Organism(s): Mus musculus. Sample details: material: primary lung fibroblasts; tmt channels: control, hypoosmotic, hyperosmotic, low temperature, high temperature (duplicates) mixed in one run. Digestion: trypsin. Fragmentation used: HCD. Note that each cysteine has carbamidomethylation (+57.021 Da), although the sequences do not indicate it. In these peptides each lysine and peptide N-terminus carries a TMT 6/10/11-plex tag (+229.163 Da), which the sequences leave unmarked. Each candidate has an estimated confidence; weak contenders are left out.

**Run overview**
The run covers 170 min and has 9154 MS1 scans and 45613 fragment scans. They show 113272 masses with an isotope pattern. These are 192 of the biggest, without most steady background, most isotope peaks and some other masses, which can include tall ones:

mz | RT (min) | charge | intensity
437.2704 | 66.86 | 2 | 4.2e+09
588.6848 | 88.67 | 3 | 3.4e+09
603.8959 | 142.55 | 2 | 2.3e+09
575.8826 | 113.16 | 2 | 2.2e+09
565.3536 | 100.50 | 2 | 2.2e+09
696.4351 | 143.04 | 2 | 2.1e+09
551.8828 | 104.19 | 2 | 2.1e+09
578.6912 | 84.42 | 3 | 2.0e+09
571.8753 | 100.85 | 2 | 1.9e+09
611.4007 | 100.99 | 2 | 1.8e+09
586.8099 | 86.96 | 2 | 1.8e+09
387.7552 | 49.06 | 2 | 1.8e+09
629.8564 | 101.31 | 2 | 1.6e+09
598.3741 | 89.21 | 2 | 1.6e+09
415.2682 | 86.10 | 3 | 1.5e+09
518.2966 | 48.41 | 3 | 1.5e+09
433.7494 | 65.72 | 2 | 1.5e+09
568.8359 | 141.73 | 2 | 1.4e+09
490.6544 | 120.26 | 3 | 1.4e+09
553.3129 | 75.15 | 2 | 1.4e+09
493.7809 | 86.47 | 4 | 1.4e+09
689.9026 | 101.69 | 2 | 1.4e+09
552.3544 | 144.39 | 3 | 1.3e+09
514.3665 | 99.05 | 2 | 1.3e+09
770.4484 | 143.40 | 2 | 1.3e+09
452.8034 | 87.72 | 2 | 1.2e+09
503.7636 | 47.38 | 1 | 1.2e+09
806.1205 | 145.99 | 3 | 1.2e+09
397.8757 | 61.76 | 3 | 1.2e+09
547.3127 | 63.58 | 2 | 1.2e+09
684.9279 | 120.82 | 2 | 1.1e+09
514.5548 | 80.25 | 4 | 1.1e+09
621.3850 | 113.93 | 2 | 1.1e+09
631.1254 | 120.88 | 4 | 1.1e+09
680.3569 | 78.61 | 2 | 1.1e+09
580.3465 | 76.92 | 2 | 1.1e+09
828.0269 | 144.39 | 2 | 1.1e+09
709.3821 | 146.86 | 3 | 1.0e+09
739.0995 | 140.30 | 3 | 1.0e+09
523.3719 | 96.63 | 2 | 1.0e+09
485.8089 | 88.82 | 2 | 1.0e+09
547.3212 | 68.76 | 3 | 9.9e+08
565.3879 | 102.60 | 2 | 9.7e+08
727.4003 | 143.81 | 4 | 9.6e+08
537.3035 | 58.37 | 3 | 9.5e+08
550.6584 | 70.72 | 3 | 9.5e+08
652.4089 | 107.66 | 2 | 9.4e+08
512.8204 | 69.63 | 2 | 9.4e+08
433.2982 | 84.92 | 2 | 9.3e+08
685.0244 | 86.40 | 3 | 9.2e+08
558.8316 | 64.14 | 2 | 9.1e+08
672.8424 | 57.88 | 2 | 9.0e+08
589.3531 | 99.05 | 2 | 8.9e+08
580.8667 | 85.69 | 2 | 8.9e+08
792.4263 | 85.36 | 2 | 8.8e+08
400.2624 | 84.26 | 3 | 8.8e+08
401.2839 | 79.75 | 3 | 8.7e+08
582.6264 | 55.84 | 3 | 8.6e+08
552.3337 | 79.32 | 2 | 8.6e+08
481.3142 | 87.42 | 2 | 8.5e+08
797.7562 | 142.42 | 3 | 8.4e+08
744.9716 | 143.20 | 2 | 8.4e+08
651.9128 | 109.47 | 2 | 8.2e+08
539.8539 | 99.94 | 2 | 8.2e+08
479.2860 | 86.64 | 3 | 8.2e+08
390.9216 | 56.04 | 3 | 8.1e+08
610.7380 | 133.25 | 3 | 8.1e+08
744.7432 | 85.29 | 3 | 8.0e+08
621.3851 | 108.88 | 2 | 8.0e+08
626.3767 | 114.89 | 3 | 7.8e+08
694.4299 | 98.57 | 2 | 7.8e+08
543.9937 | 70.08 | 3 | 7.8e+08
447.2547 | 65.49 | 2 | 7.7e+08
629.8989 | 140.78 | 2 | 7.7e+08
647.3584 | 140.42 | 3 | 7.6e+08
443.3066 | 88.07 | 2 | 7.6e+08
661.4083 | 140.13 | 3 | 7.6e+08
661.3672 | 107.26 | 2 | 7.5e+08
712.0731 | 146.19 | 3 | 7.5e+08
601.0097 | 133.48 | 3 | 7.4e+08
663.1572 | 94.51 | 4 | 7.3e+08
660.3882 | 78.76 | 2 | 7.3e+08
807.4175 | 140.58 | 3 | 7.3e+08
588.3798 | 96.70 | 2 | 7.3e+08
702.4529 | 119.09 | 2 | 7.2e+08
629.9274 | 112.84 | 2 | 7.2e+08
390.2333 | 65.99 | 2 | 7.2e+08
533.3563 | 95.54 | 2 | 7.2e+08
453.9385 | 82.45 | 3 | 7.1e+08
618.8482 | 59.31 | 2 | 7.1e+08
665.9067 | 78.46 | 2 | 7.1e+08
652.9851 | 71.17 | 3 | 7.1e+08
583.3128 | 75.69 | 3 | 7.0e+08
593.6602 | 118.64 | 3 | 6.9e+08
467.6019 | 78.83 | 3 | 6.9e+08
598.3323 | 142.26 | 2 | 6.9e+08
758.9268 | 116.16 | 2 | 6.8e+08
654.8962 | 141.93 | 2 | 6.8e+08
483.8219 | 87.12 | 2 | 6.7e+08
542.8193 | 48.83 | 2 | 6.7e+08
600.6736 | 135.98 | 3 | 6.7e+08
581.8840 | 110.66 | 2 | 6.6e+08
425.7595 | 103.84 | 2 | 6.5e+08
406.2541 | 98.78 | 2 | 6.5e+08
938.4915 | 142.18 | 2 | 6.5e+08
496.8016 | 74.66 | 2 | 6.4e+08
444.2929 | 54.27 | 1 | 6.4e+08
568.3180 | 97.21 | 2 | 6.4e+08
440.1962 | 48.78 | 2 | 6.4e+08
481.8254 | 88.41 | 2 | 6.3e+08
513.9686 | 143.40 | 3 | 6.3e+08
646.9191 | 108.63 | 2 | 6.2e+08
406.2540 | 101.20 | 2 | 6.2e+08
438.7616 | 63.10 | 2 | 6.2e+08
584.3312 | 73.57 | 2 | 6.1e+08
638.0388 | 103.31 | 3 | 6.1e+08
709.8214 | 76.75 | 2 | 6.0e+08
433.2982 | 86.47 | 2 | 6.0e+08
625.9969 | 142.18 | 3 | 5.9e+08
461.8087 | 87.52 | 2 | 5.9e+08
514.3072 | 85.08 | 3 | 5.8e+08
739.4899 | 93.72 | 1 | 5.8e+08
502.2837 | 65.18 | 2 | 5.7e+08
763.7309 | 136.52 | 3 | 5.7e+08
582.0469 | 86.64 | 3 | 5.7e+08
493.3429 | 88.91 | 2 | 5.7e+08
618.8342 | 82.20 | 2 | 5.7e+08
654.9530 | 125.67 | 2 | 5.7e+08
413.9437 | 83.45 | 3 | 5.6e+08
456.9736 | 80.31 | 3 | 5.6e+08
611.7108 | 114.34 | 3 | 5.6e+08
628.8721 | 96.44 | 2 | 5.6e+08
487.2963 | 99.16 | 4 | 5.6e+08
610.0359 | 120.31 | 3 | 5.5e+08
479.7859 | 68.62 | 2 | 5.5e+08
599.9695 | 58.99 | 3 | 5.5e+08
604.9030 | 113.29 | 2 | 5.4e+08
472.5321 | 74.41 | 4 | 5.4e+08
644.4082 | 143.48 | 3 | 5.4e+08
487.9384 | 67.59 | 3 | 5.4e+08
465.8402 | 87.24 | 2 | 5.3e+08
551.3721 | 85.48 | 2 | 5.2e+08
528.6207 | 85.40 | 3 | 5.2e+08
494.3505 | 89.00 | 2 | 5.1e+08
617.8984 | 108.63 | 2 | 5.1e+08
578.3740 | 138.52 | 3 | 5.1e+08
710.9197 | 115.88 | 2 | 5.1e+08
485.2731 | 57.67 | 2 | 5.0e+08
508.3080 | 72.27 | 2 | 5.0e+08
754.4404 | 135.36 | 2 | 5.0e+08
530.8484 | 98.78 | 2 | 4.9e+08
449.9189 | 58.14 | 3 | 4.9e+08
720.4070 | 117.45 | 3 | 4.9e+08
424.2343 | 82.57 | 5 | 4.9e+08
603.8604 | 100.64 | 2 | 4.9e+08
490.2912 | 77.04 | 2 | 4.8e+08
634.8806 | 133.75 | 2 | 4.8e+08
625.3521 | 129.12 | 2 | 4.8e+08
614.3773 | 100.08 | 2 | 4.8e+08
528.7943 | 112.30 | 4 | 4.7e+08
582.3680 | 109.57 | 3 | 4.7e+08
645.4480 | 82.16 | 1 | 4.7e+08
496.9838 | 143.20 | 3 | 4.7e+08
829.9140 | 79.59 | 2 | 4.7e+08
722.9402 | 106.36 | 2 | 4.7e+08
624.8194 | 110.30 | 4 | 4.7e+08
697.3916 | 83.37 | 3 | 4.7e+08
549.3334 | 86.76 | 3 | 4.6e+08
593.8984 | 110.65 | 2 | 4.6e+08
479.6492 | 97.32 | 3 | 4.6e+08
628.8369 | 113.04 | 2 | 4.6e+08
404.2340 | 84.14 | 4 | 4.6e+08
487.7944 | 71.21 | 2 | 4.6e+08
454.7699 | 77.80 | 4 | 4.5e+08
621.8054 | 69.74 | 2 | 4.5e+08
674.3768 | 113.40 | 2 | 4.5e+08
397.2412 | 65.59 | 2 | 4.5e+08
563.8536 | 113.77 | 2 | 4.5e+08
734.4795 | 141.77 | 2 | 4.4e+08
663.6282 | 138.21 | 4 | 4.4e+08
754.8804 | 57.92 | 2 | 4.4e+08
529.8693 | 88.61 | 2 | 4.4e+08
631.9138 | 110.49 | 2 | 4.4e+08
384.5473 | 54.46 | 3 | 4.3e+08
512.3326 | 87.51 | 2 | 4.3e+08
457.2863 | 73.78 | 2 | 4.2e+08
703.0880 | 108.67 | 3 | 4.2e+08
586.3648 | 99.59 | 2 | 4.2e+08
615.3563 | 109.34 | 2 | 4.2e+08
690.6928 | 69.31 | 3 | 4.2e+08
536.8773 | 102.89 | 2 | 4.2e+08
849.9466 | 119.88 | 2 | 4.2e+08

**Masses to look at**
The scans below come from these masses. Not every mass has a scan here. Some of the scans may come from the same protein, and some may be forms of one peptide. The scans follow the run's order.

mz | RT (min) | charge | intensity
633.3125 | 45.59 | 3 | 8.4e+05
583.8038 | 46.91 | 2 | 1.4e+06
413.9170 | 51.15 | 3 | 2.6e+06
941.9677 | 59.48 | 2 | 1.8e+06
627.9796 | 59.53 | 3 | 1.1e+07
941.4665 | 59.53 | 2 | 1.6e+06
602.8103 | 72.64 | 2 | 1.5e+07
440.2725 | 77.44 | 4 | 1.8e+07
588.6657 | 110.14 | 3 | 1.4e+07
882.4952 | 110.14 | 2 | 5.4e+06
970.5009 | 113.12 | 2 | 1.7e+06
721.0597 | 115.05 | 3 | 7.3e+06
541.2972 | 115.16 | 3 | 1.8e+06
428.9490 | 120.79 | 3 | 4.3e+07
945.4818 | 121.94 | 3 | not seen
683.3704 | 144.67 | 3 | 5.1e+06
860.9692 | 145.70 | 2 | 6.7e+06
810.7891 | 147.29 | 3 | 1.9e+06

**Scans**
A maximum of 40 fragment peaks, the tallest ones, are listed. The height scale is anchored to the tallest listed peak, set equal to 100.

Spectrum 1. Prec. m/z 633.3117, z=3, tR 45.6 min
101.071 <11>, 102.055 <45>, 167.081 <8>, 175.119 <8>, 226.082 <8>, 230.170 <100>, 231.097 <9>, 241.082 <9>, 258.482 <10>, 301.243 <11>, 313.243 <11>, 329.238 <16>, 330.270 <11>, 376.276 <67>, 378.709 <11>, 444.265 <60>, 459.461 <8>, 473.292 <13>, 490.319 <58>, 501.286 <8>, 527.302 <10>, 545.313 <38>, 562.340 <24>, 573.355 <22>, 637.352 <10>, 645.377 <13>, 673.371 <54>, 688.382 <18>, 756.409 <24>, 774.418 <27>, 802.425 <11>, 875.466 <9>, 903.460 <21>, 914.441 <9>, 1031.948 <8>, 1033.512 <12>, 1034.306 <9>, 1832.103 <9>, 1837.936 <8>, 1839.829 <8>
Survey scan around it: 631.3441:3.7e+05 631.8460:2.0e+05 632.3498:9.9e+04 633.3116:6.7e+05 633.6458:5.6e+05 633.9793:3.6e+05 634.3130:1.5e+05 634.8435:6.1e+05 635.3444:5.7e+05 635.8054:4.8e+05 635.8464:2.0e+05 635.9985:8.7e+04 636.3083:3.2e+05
Leading candidate: VDTQTEENDM[Oxidation]NK - 99%
From: [F-actin]-monooxygenase MICAL2 (Mical2, Q8BML1)
Peaks accounted for: 101.071 (Q immonium), 102.055 (E immonium), 230.170 (cleaved tag), 231.097 (int. TE), 301.243 (a1), 329.238 (b1), 376.276 (y1), 444.265 (b2), 473.292 (y2-NH3), 490.319 (y2), 527.302 (b3-H2O), 545.313 (b3), 573.355 (y3-CH4SO), 637.352 (y3), 645.377 (a4), 673.371 (b4), 688.382 (y4-CH4SO), 756.409 (b5-H2O), 774.418 (b5), 802.425 (y5-CH4SO), 875.466 (a6), 903.460 (b6)

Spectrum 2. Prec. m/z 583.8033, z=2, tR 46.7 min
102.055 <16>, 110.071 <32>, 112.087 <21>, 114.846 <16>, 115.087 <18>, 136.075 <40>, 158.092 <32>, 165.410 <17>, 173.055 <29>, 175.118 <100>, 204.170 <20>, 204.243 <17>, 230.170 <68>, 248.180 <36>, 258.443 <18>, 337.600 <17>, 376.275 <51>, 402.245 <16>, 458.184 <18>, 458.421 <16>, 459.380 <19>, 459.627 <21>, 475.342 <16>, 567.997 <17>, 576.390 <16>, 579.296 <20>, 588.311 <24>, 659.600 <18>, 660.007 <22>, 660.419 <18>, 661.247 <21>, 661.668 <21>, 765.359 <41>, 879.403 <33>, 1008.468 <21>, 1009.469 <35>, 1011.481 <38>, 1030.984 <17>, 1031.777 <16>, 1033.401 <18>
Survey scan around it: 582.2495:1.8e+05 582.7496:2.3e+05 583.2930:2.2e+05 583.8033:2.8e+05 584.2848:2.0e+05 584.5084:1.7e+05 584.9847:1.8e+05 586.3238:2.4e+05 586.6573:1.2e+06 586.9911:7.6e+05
Leading candidate: GYEGENLR - 95%
From: Diacylglycerol kinase alpha (Dgka, O88673)
Peaks accounted for: 102.055 (E immonium), 112.087 (R-NH3 immonium), 136.075 (Y immonium), 158.092 (y1-NH3), 175.118 (y1), 230.170 (cleaved tag), 402.245 (y3), 579.296 (b3), 588.311 (y5), 765.359 (b5), 879.403 (b6)

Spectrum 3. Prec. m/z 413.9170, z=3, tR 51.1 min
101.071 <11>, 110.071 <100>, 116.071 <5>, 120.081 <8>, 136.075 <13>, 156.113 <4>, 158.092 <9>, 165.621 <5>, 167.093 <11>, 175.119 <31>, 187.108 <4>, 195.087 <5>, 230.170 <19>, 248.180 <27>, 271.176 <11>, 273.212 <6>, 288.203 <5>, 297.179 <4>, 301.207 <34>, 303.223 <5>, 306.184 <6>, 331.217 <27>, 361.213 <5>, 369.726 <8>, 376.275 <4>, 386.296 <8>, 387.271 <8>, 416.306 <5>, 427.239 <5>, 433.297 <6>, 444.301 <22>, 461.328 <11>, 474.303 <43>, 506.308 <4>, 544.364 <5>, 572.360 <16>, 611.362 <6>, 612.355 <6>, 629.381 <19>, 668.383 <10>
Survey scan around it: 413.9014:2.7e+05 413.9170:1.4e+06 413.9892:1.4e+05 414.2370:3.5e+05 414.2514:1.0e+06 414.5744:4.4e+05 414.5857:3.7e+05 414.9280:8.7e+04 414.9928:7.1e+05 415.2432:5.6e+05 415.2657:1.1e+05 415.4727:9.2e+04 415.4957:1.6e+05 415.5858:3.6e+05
Leading candidate: TLQGHSVIR - 99%
From: Transcriptional repressor p66-beta (Gatad2b, Q8VHR5)
Peaks accounted for: 101.071 (Q immonium), 110.071 (H immonium), 158.092 (y1-NH3), 167.093 (int. GH-CO), 175.119 (y1), 187.108 (int. SV), 195.087 (int. GH), 230.170 (cleaved tag), 271.176 (y2-NH3), 288.203 (y2), 297.179 (y5-H2O^2+), 303.223 (a1), 306.184 (y5^2+), 331.217 (b1), 387.271 (y3), 416.306 (a2), 427.239 (b6^2+), 444.301 (b2), 474.303 (y4), 544.364 (a3), 572.360 (b3), 611.362 (y5), 612.355 (b4-NH3), 629.381 (b4), 668.383 (y6)

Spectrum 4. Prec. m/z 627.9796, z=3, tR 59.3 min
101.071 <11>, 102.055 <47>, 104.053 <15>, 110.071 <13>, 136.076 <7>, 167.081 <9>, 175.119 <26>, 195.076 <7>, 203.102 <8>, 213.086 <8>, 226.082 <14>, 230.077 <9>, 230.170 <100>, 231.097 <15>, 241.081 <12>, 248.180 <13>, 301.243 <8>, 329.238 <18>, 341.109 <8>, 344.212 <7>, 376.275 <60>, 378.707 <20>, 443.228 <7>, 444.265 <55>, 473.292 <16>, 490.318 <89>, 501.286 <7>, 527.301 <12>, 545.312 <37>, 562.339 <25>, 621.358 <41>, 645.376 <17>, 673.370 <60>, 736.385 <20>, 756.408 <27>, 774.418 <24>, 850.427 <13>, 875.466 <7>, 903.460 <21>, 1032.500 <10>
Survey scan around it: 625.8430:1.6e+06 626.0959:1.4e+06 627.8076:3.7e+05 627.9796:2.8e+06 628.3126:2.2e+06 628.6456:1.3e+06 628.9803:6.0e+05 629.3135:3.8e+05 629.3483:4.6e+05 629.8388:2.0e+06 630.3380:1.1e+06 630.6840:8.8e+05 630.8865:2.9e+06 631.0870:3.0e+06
Compared with scan 1, the neutral mass is about 16.00 Da lighter. The peaks in common include scan 1's b1, b2, b3, b4, b5, b6, y1 and y2. Moved by the same mass: that scan's y3 to 621.358.
Leading candidate: VDTQTEENDMNK - 99%
From: [F-actin]-monooxygenase MICAL2 (Mical2, Q8BML1)
Peaks accounted for: 101.071 (Q immonium), 102.055 (E immonium), 104.053 (M immonium), 203.102 (int. TE-CO), 213.086 (int. TE-H2O), 230.077 (int. ND), 230.170 (cleaved tag), 231.097 (int. TE), 301.243 (a1), 329.238 (b1), 376.275 (y1), 444.265 (b2), 473.292 (y2-NH3), 490.318 (y2), 527.301 (b3-H2O), 545.312 (b3), 621.358 (y3), 645.376 (a4), 673.370 (b4), 736.385 (y4), 756.408 (b5-H2O), 774.418 (b5), 850.427 (y5), 875.466 (a6), 903.460 (b6), 1032.500 (b7)

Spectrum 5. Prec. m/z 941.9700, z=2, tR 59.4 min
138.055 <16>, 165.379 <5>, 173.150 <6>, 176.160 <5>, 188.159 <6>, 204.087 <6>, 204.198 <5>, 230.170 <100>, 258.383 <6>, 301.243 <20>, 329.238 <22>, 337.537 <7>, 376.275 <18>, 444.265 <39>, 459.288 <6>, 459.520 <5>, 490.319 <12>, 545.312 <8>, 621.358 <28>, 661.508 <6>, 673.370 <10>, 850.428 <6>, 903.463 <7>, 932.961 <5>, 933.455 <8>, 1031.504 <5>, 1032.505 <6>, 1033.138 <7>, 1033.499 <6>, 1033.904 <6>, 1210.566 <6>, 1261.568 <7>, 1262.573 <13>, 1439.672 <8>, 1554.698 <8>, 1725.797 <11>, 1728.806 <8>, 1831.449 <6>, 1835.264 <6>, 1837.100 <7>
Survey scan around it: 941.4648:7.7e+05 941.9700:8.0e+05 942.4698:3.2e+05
Leading candidate: VDTQTEENDMNK with an M+1 precursor - 99%
From: [F-actin]-monooxygenase MICAL2 (Mical2, Q8BML1)
Peaks accounted for: 230.170 (cleaved tag), 301.243 (a1), 329.238 (b1), 376.275 (y1), 444.265 (b2), 490.319 (y2), 545.312 (b3), 621.358 (y3), 673.370 (b4), 850.428 (y5), 903.463 (b6), 1032.505 (b7), 1033.499 (b7 M+1), 1261.568 (b9), 1262.573 (b9 M+1)

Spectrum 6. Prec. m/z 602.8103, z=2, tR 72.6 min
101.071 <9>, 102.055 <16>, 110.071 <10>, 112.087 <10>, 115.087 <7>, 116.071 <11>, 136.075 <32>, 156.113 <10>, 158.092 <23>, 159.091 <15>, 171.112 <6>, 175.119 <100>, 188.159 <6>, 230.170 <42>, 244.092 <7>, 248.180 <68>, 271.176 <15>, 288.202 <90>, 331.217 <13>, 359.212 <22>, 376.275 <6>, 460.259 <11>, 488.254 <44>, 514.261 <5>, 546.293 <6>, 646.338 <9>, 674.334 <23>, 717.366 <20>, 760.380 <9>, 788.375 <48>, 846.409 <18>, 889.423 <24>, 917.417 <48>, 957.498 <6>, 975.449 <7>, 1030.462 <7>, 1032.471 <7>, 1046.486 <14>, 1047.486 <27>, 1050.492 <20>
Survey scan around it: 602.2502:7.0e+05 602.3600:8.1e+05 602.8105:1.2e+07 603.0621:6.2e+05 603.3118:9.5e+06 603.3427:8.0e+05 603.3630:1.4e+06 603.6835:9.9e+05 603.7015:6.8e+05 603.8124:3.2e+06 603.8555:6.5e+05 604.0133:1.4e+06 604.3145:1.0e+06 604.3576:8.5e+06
Leading candidate: EEWNEIR - 99%
From: Phosphatase and actin regulator 4 (Phactr4, Q501J7)
Peaks accounted for: 102.055 (E immonium), 112.087 (R-NH3 immonium), 158.092 (y1-NH3), 159.091 (W immonium), 175.119 (y1), 230.170 (cleaved tag), 244.092 (int. NE), 271.176 (y2-NH3), 288.202 (y2), 331.217 (a1), 359.212 (b1), 460.259 (a2), 488.254 (b2), 514.261 (y4-NH3), 646.338 (a3), 674.334 (b3), 717.366 (y5), 760.380 (a4), 788.375 (b4), 846.409 (y6), 889.423 (a5), 917.417 (b5)

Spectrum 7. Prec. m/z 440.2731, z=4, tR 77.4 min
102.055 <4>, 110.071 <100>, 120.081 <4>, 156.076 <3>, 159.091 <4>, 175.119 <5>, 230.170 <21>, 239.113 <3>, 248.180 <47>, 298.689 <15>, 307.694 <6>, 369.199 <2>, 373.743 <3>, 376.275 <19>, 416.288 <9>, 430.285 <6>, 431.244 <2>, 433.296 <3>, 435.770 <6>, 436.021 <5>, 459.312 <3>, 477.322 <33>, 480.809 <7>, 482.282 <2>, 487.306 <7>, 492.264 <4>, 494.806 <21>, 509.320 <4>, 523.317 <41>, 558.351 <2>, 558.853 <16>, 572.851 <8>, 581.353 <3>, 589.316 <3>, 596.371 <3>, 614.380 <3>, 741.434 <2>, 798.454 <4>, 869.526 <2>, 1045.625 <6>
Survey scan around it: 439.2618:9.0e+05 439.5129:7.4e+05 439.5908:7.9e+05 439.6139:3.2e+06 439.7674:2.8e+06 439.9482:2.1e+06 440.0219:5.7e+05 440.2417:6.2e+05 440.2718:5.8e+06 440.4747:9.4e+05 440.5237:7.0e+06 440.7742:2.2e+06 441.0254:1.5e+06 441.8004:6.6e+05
Leading candidate: no reliable match

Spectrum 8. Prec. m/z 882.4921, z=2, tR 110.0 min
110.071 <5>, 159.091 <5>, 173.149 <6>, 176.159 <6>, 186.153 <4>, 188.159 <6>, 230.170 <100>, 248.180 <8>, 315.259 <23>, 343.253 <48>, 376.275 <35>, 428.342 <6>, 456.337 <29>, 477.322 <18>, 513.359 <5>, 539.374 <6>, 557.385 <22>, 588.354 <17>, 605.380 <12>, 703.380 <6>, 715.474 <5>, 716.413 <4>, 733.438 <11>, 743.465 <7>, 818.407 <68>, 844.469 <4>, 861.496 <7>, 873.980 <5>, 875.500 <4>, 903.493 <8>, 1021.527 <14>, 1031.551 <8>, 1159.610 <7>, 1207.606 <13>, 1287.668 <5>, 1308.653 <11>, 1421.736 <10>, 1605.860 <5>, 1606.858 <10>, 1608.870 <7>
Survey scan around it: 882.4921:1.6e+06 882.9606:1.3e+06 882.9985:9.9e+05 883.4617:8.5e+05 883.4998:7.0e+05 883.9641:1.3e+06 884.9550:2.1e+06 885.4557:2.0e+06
Leading candidate: LLTWCQQQTK - 99%
From: [F-actin]-monooxygenase MICAL2 (Mical2, Q8BML1)
Peaks accounted for: 159.091 (W immonium), 230.170 (cleaved tag), 315.259 (a1), 343.253 (b1), 376.275 (y1), 428.342 (a2), 456.337 (b2), 477.322 (y2), 539.374 (b3-H2O), 557.385 (b3), 588.354 (y3-NH3), 605.380 (y3), 716.413 (y4-NH3), 733.438 (y4), 743.465 (b4), 844.469 (y5-NH3), 861.496 (y5), 873.980 (precursor-NH3^2+), 875.500 (a5), 903.493 (b5), 1021.527 (y6), 1031.551 (b6), 1159.610 (b7), 1207.606 (y7), 1287.668 (b8), 1308.653 (y8), 1421.736 (y9)

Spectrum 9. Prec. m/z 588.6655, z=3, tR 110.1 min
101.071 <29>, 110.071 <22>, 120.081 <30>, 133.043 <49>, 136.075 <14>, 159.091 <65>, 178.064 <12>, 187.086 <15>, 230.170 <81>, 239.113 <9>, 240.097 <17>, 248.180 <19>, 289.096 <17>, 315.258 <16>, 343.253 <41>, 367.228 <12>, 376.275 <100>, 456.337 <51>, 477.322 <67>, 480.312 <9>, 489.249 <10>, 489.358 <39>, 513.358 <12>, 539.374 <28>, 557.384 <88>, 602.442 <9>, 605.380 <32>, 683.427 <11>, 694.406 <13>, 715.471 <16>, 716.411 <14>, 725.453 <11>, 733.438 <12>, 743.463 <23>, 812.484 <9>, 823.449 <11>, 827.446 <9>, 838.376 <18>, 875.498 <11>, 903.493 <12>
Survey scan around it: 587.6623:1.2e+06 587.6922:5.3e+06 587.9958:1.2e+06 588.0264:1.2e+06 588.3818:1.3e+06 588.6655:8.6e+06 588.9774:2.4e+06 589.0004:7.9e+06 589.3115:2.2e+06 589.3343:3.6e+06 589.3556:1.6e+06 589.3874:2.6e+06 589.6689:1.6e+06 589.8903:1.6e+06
Same neutral mass as scan 8, in a different charge state and at about the same time. Recurring here: that scan's b2, b3, b4, b5, y1, y2, y3 and y4.
Leading candidate: LLTWCQQQTK - 99%
From: [F-actin]-monooxygenase MICAL2 (Mical2, Q8BML1)
Peaks accounted for: 101.071 (Q immonium), 133.043 (C(cam) immonium), 159.091 (W immonium), 230.170 (cleaved tag), 289.096 (int. CQ), 315.258 (a1), 343.253 (b1), 376.275 (y1), 456.337 (b2), 477.322 (y2), 539.374 (b3-H2O), 557.384 (b3), 605.380 (y3), 715.471 (a4), 716.411 (y4-NH3), 725.453 (b4-H2O), 733.438 (y4), 743.463 (b4), 875.498 (a5), 903.493 (b5)

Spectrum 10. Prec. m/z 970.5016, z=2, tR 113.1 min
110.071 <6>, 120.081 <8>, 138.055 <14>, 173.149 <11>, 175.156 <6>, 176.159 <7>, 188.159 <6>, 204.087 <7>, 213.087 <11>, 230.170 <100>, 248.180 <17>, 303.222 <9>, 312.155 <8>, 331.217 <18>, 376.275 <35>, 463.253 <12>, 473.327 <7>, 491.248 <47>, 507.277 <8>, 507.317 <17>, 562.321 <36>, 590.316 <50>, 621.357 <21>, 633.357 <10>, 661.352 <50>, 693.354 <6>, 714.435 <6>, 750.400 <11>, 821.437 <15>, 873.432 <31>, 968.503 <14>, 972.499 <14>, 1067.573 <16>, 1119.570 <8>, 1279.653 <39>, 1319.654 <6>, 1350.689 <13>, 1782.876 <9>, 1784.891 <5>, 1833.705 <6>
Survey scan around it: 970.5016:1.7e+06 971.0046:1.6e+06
Leading candidate: TCVAPDVFAENMK - 99%
From: Hydroxymethylglutaryl-CoA synthase, cytoplasmic (Hmgcs1, Q8JZK9)
Peaks accounted for: 120.081 (F immonium), 213.087 (int. PD), 230.170 (cleaved tag), 303.222 (a1), 312.155 (int. PDV), 331.217 (b1), 376.275 (y1), 463.253 (a2), 491.248 (b2), 507.317 (y2), 562.321 (a3), 590.316 (b3), 621.357 (y3), 633.357 (a4), 661.352 (b4), 750.400 (y4), 821.437 (y5), 873.432 (b6), 968.503 (y6), 972.499 (b7), 1067.573 (y7), 1119.570 (b8), 1279.653 (y9), 1319.654 (b10), 1350.689 (y10)

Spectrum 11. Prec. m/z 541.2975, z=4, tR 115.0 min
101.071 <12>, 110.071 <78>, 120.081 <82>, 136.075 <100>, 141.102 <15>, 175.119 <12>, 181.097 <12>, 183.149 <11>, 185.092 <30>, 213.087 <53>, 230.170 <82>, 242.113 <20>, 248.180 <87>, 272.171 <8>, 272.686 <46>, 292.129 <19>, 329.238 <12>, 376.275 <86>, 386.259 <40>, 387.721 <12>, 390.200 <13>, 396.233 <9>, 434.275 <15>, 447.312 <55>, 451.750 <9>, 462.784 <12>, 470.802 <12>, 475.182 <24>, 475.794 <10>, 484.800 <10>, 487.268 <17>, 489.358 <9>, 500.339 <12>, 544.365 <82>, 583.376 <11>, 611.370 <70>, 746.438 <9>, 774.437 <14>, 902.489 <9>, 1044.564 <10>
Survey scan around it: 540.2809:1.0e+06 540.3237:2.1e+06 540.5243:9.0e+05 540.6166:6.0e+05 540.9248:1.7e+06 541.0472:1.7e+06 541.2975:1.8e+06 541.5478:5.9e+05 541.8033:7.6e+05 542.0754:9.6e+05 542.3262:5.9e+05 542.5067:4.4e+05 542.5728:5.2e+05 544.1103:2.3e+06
Leading candidate: VGPQYQAAVPDFDPAK with an M+1 precursor - 99%
From: REST corepressor 1 (Rcor1, Q8CFE3)
Peaks accounted for: 101.071 (Q immonium), 120.081 (F immonium), 136.075 (Y immonium), 185.092 (int. PD-CO), 213.087 (int. PD), 230.170 (cleaved tag), 272.686 (y3^2+), 292.129 (int. QY), 329.238 (b1), 376.275 (y1), 386.259 (b2), 447.312 (y2), 475.182 (int. PDFD), 544.365 (y3), 583.376 (a4), 611.370 (b4), 746.438 (a5), 774.437 (b5), 902.489 (b6), 1044.564 (b8)

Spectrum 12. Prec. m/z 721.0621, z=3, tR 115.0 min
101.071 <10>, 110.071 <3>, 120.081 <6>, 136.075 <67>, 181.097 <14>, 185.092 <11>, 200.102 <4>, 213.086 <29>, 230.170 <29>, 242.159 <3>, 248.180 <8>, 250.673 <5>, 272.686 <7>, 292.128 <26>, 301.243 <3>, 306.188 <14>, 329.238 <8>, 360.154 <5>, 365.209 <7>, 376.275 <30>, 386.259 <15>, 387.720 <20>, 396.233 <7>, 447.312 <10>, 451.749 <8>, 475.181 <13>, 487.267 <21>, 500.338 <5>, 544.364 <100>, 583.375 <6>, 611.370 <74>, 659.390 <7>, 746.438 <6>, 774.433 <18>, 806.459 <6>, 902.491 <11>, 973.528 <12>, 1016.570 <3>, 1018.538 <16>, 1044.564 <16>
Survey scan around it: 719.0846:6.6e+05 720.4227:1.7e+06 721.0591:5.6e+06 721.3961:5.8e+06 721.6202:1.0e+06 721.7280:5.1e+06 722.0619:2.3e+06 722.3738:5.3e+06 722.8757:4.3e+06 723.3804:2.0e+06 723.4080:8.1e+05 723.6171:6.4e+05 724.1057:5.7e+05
Leading candidate: VGPQYQAAVPDFDPAK - 99%
From: REST corepressor 1 (Rcor1, Q8CFE3)
Peaks accounted for: 101.071 (Q immonium), 120.081 (F immonium), 136.075 (Y immonium), 185.092 (int. PD-CO), 200.102 (int. QA), 213.086 (int. PD), 230.170 (cleaved tag), 272.686 (y3^2+), 292.128 (int. QY), 301.243 (a1), 329.238 (b1), 360.154 (int. PDF), 376.275 (y1), 386.259 (b2), 447.312 (y2), 475.181 (int. PDFD), 544.364 (y3), 583.375 (a4), 611.370 (b4), 659.390 (y4), 746.438 (a5), 774.433 (b5), 806.459 (y5), 902.491 (b6), 973.528 (b7), 1016.570 (a8), 1018.538 (y7), 1044.564 (b8)

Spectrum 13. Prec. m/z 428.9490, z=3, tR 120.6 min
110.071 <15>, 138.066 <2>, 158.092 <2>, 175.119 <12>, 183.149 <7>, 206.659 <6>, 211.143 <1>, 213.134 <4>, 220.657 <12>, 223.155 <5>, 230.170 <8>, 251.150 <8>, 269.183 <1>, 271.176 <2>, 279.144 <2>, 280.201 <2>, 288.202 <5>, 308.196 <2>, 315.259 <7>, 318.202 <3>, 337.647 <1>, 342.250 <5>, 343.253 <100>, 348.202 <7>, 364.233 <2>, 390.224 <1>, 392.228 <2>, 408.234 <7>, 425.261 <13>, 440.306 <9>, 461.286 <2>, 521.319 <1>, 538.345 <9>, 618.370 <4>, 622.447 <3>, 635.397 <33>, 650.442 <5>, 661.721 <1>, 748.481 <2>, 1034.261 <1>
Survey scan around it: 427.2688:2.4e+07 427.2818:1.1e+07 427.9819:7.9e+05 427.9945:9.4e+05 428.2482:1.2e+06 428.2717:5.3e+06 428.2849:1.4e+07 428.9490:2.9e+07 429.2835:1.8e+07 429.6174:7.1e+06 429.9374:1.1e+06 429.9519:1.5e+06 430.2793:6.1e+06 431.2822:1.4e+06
Leading candidate: LPPLPLHIR - 99%
From: Phosphatase and actin regulator 4 (Phactr4, Q501J7)
Peaks accounted for: 110.071 (H immonium), 158.092 (y1-NH3), 175.119 (y1), 183.149 (int. PL-CO), 211.143 (int. PL), 213.134 (y3^2+), 223.155 (int. LH-CO), 230.170 (cleaved tag), 251.150 (int. LH), 271.176 (y2-NH3), 288.202 (y2), 308.196 (int. PPL), 315.259 (a1), 318.202 (y5^2+), 343.253 (b1), 348.202 (int. PLH), 364.233 (int. LHI), 408.234 (y3-NH3), 425.261 (y3), 440.306 (b2), 461.286 (int. LPLH), 521.319 (y4-NH3), 538.345 (y4), 618.370 (y5-NH3), 622.447 (a4), 635.397 (y5), 650.442 (b4), 748.481 (y6)

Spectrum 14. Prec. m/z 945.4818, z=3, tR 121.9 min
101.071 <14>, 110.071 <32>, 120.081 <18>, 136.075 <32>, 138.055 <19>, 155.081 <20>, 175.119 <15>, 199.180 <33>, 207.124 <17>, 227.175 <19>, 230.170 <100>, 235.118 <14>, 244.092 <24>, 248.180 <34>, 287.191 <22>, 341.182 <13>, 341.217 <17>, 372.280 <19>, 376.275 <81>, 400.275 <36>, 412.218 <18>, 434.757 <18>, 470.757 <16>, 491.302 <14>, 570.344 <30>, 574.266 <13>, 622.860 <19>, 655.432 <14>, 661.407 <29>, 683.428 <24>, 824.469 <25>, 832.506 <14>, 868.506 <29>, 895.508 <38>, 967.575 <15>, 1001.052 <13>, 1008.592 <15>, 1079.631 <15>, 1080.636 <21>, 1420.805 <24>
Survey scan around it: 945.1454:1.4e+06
Leading candidate: IQDLDTTDTGYYQCVATNGLK - 60% or SQEVAEGSRVYLECRVTGNPTPR - 10%
From: Tyrosine-protein kinase transmembrane receptor ROR2 (Ror2, Q9Z138), if the peptide is right
Peaks accounted for (top candidate): 101.071 (Q immonium), 136.075 (Y immonium), 230.170 (cleaved tag), 376.275 (y1), 832.506 (y6)

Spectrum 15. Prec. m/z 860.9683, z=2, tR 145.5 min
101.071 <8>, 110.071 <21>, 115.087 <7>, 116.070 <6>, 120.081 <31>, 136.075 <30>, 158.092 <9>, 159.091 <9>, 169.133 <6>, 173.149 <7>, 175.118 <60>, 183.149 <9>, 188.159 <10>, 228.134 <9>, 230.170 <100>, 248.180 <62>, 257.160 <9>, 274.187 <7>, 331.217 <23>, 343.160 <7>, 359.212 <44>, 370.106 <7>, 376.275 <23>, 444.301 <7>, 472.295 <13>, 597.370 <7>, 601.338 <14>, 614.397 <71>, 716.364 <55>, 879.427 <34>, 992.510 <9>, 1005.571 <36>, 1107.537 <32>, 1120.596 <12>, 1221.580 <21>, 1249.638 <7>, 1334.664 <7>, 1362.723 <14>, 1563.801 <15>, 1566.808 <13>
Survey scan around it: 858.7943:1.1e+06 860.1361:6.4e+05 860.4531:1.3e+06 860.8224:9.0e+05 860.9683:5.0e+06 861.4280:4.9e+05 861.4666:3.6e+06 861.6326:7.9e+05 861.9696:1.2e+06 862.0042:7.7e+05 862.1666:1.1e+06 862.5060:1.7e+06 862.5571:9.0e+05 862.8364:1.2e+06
Leading candidate: ELEDYIDNLLVR - 99%
From: Rab11 family-interacting protein 1 (Rab11fip1, Q9D620) (or a close relative)
Peaks accounted for: 136.075 (Y immonium), 158.092 (y1-NH3), 175.118 (y1), 228.134 (int. NL), 230.170 (cleaved tag), 257.160 (y2-NH3), 274.187 (y2), 331.217 (a1), 343.160 (int. IDN), 359.212 (b1), 444.301 (a2), 472.295 (b2), 597.370 (y5-NH3), 601.338 (b3), 614.397 (y5), 716.364 (b4), 879.427 (b5), 992.510 (b6), 1005.571 (y8), 1107.537 (b7), 1120.596 (y9), 1221.580 (b8), 1249.638 (y10), 1334.664 (b9), 1362.723 (y11)

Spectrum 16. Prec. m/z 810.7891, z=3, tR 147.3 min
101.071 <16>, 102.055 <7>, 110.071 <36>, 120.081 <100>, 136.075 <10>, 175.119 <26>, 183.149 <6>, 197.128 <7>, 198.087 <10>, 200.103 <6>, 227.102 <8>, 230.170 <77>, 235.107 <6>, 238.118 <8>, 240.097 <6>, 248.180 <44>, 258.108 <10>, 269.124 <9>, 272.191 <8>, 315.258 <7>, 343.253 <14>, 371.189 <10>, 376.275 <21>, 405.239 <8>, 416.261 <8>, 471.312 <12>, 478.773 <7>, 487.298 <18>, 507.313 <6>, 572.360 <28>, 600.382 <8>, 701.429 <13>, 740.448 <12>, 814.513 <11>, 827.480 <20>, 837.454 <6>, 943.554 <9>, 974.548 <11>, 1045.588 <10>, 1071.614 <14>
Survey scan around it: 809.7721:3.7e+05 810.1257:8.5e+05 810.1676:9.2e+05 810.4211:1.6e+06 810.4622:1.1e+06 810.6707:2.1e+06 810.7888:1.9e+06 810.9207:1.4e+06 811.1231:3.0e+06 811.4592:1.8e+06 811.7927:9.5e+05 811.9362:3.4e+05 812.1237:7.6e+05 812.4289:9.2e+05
Leading candidate: LQTPASFAQSVQELTIALQR - 99%
From: Roquin-1 (Rc3h1, Q4VGL6)
Peaks accounted for: 101.071 (Q immonium), 102.055 (E immonium), 120.081 (F immonium), 175.119 (y1), 200.103 (int. AQ), 230.170 (cleaved tag), 235.107 (int. SF), 240.097 (int. QE-H2O), 258.108 (int. QE), 315.258 (a1), 343.253 (b1), 371.189 (int. QEL), 416.261 (y3), 471.312 (b2), 487.298 (y4), 572.360 (b3), 600.382 (y5), 701.429 (y6), 740.448 (b5), 814.513 (y7), 827.480 (b6), 943.554 (y8), 974.548 (b7), 1045.588 (b8), 1071.614 (y9)

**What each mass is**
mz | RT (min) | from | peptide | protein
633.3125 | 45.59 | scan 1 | VDTQTEENDM[Oxidation]NK | Mical2
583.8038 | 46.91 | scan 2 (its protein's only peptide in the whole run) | GYEGENLR | Dgka (rests on one peptide)
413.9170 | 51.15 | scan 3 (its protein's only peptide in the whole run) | TLQGHSVIR | Gatad2b (rests on one peptide)
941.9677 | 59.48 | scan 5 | VDTQTEENDMNK with an M+1 precursor | Mical2
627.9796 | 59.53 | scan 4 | VDTQTEENDMNK | Mical2
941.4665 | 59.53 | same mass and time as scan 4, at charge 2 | VDTQTEENDMNK | Mical2
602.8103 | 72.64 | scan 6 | EEWNEIR | Phactr4
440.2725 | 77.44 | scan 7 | not assigned | -
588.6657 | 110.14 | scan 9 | LLTWCQQQTK | Mical2
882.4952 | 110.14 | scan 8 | LLTWCQQQTK | Mical2
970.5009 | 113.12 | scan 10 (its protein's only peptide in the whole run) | TCVAPDVFAENMK | Hmgcs1 (rests on one peptide)
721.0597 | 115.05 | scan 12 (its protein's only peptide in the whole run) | VGPQYQAAVPDFDPAK | Rcor1 (rests on one peptide)
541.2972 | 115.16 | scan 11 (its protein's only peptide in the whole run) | VGPQYQAAVPDFDPAK with an M+1 precursor | Rcor1 (rests on one peptide)
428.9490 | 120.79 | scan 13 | LPPLPLHIR | Phactr4
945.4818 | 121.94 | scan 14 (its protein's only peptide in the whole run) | IQDLDTTDTGYYQCVATNGLK (uncertain) | Ror2, if the peptide is right (rests on one peptide)
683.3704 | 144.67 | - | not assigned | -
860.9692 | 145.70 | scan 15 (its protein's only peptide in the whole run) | ELEDYIDNLLVR | Rab11fip1 (or a close relative) (rests on one peptide)
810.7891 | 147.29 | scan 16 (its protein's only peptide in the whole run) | LQTPASFAQSVQELTIALQR | Rc3h1 (rests on one peptide)

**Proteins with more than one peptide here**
- Scans 1, 4, 5, 8 and 9: 2 peptides of [F-actin]-monooxygenase MICAL2 (Mical2, Q8BML1). These scans cover residues 522-531 and 666-677 of its 1951 residues.
- Scans 6 and 13: 2 peptides of Phosphatase and actin regulator 4 (Phactr4, Q501J7). These scans cover residues 405-413 and 564-570 of its 694 residues.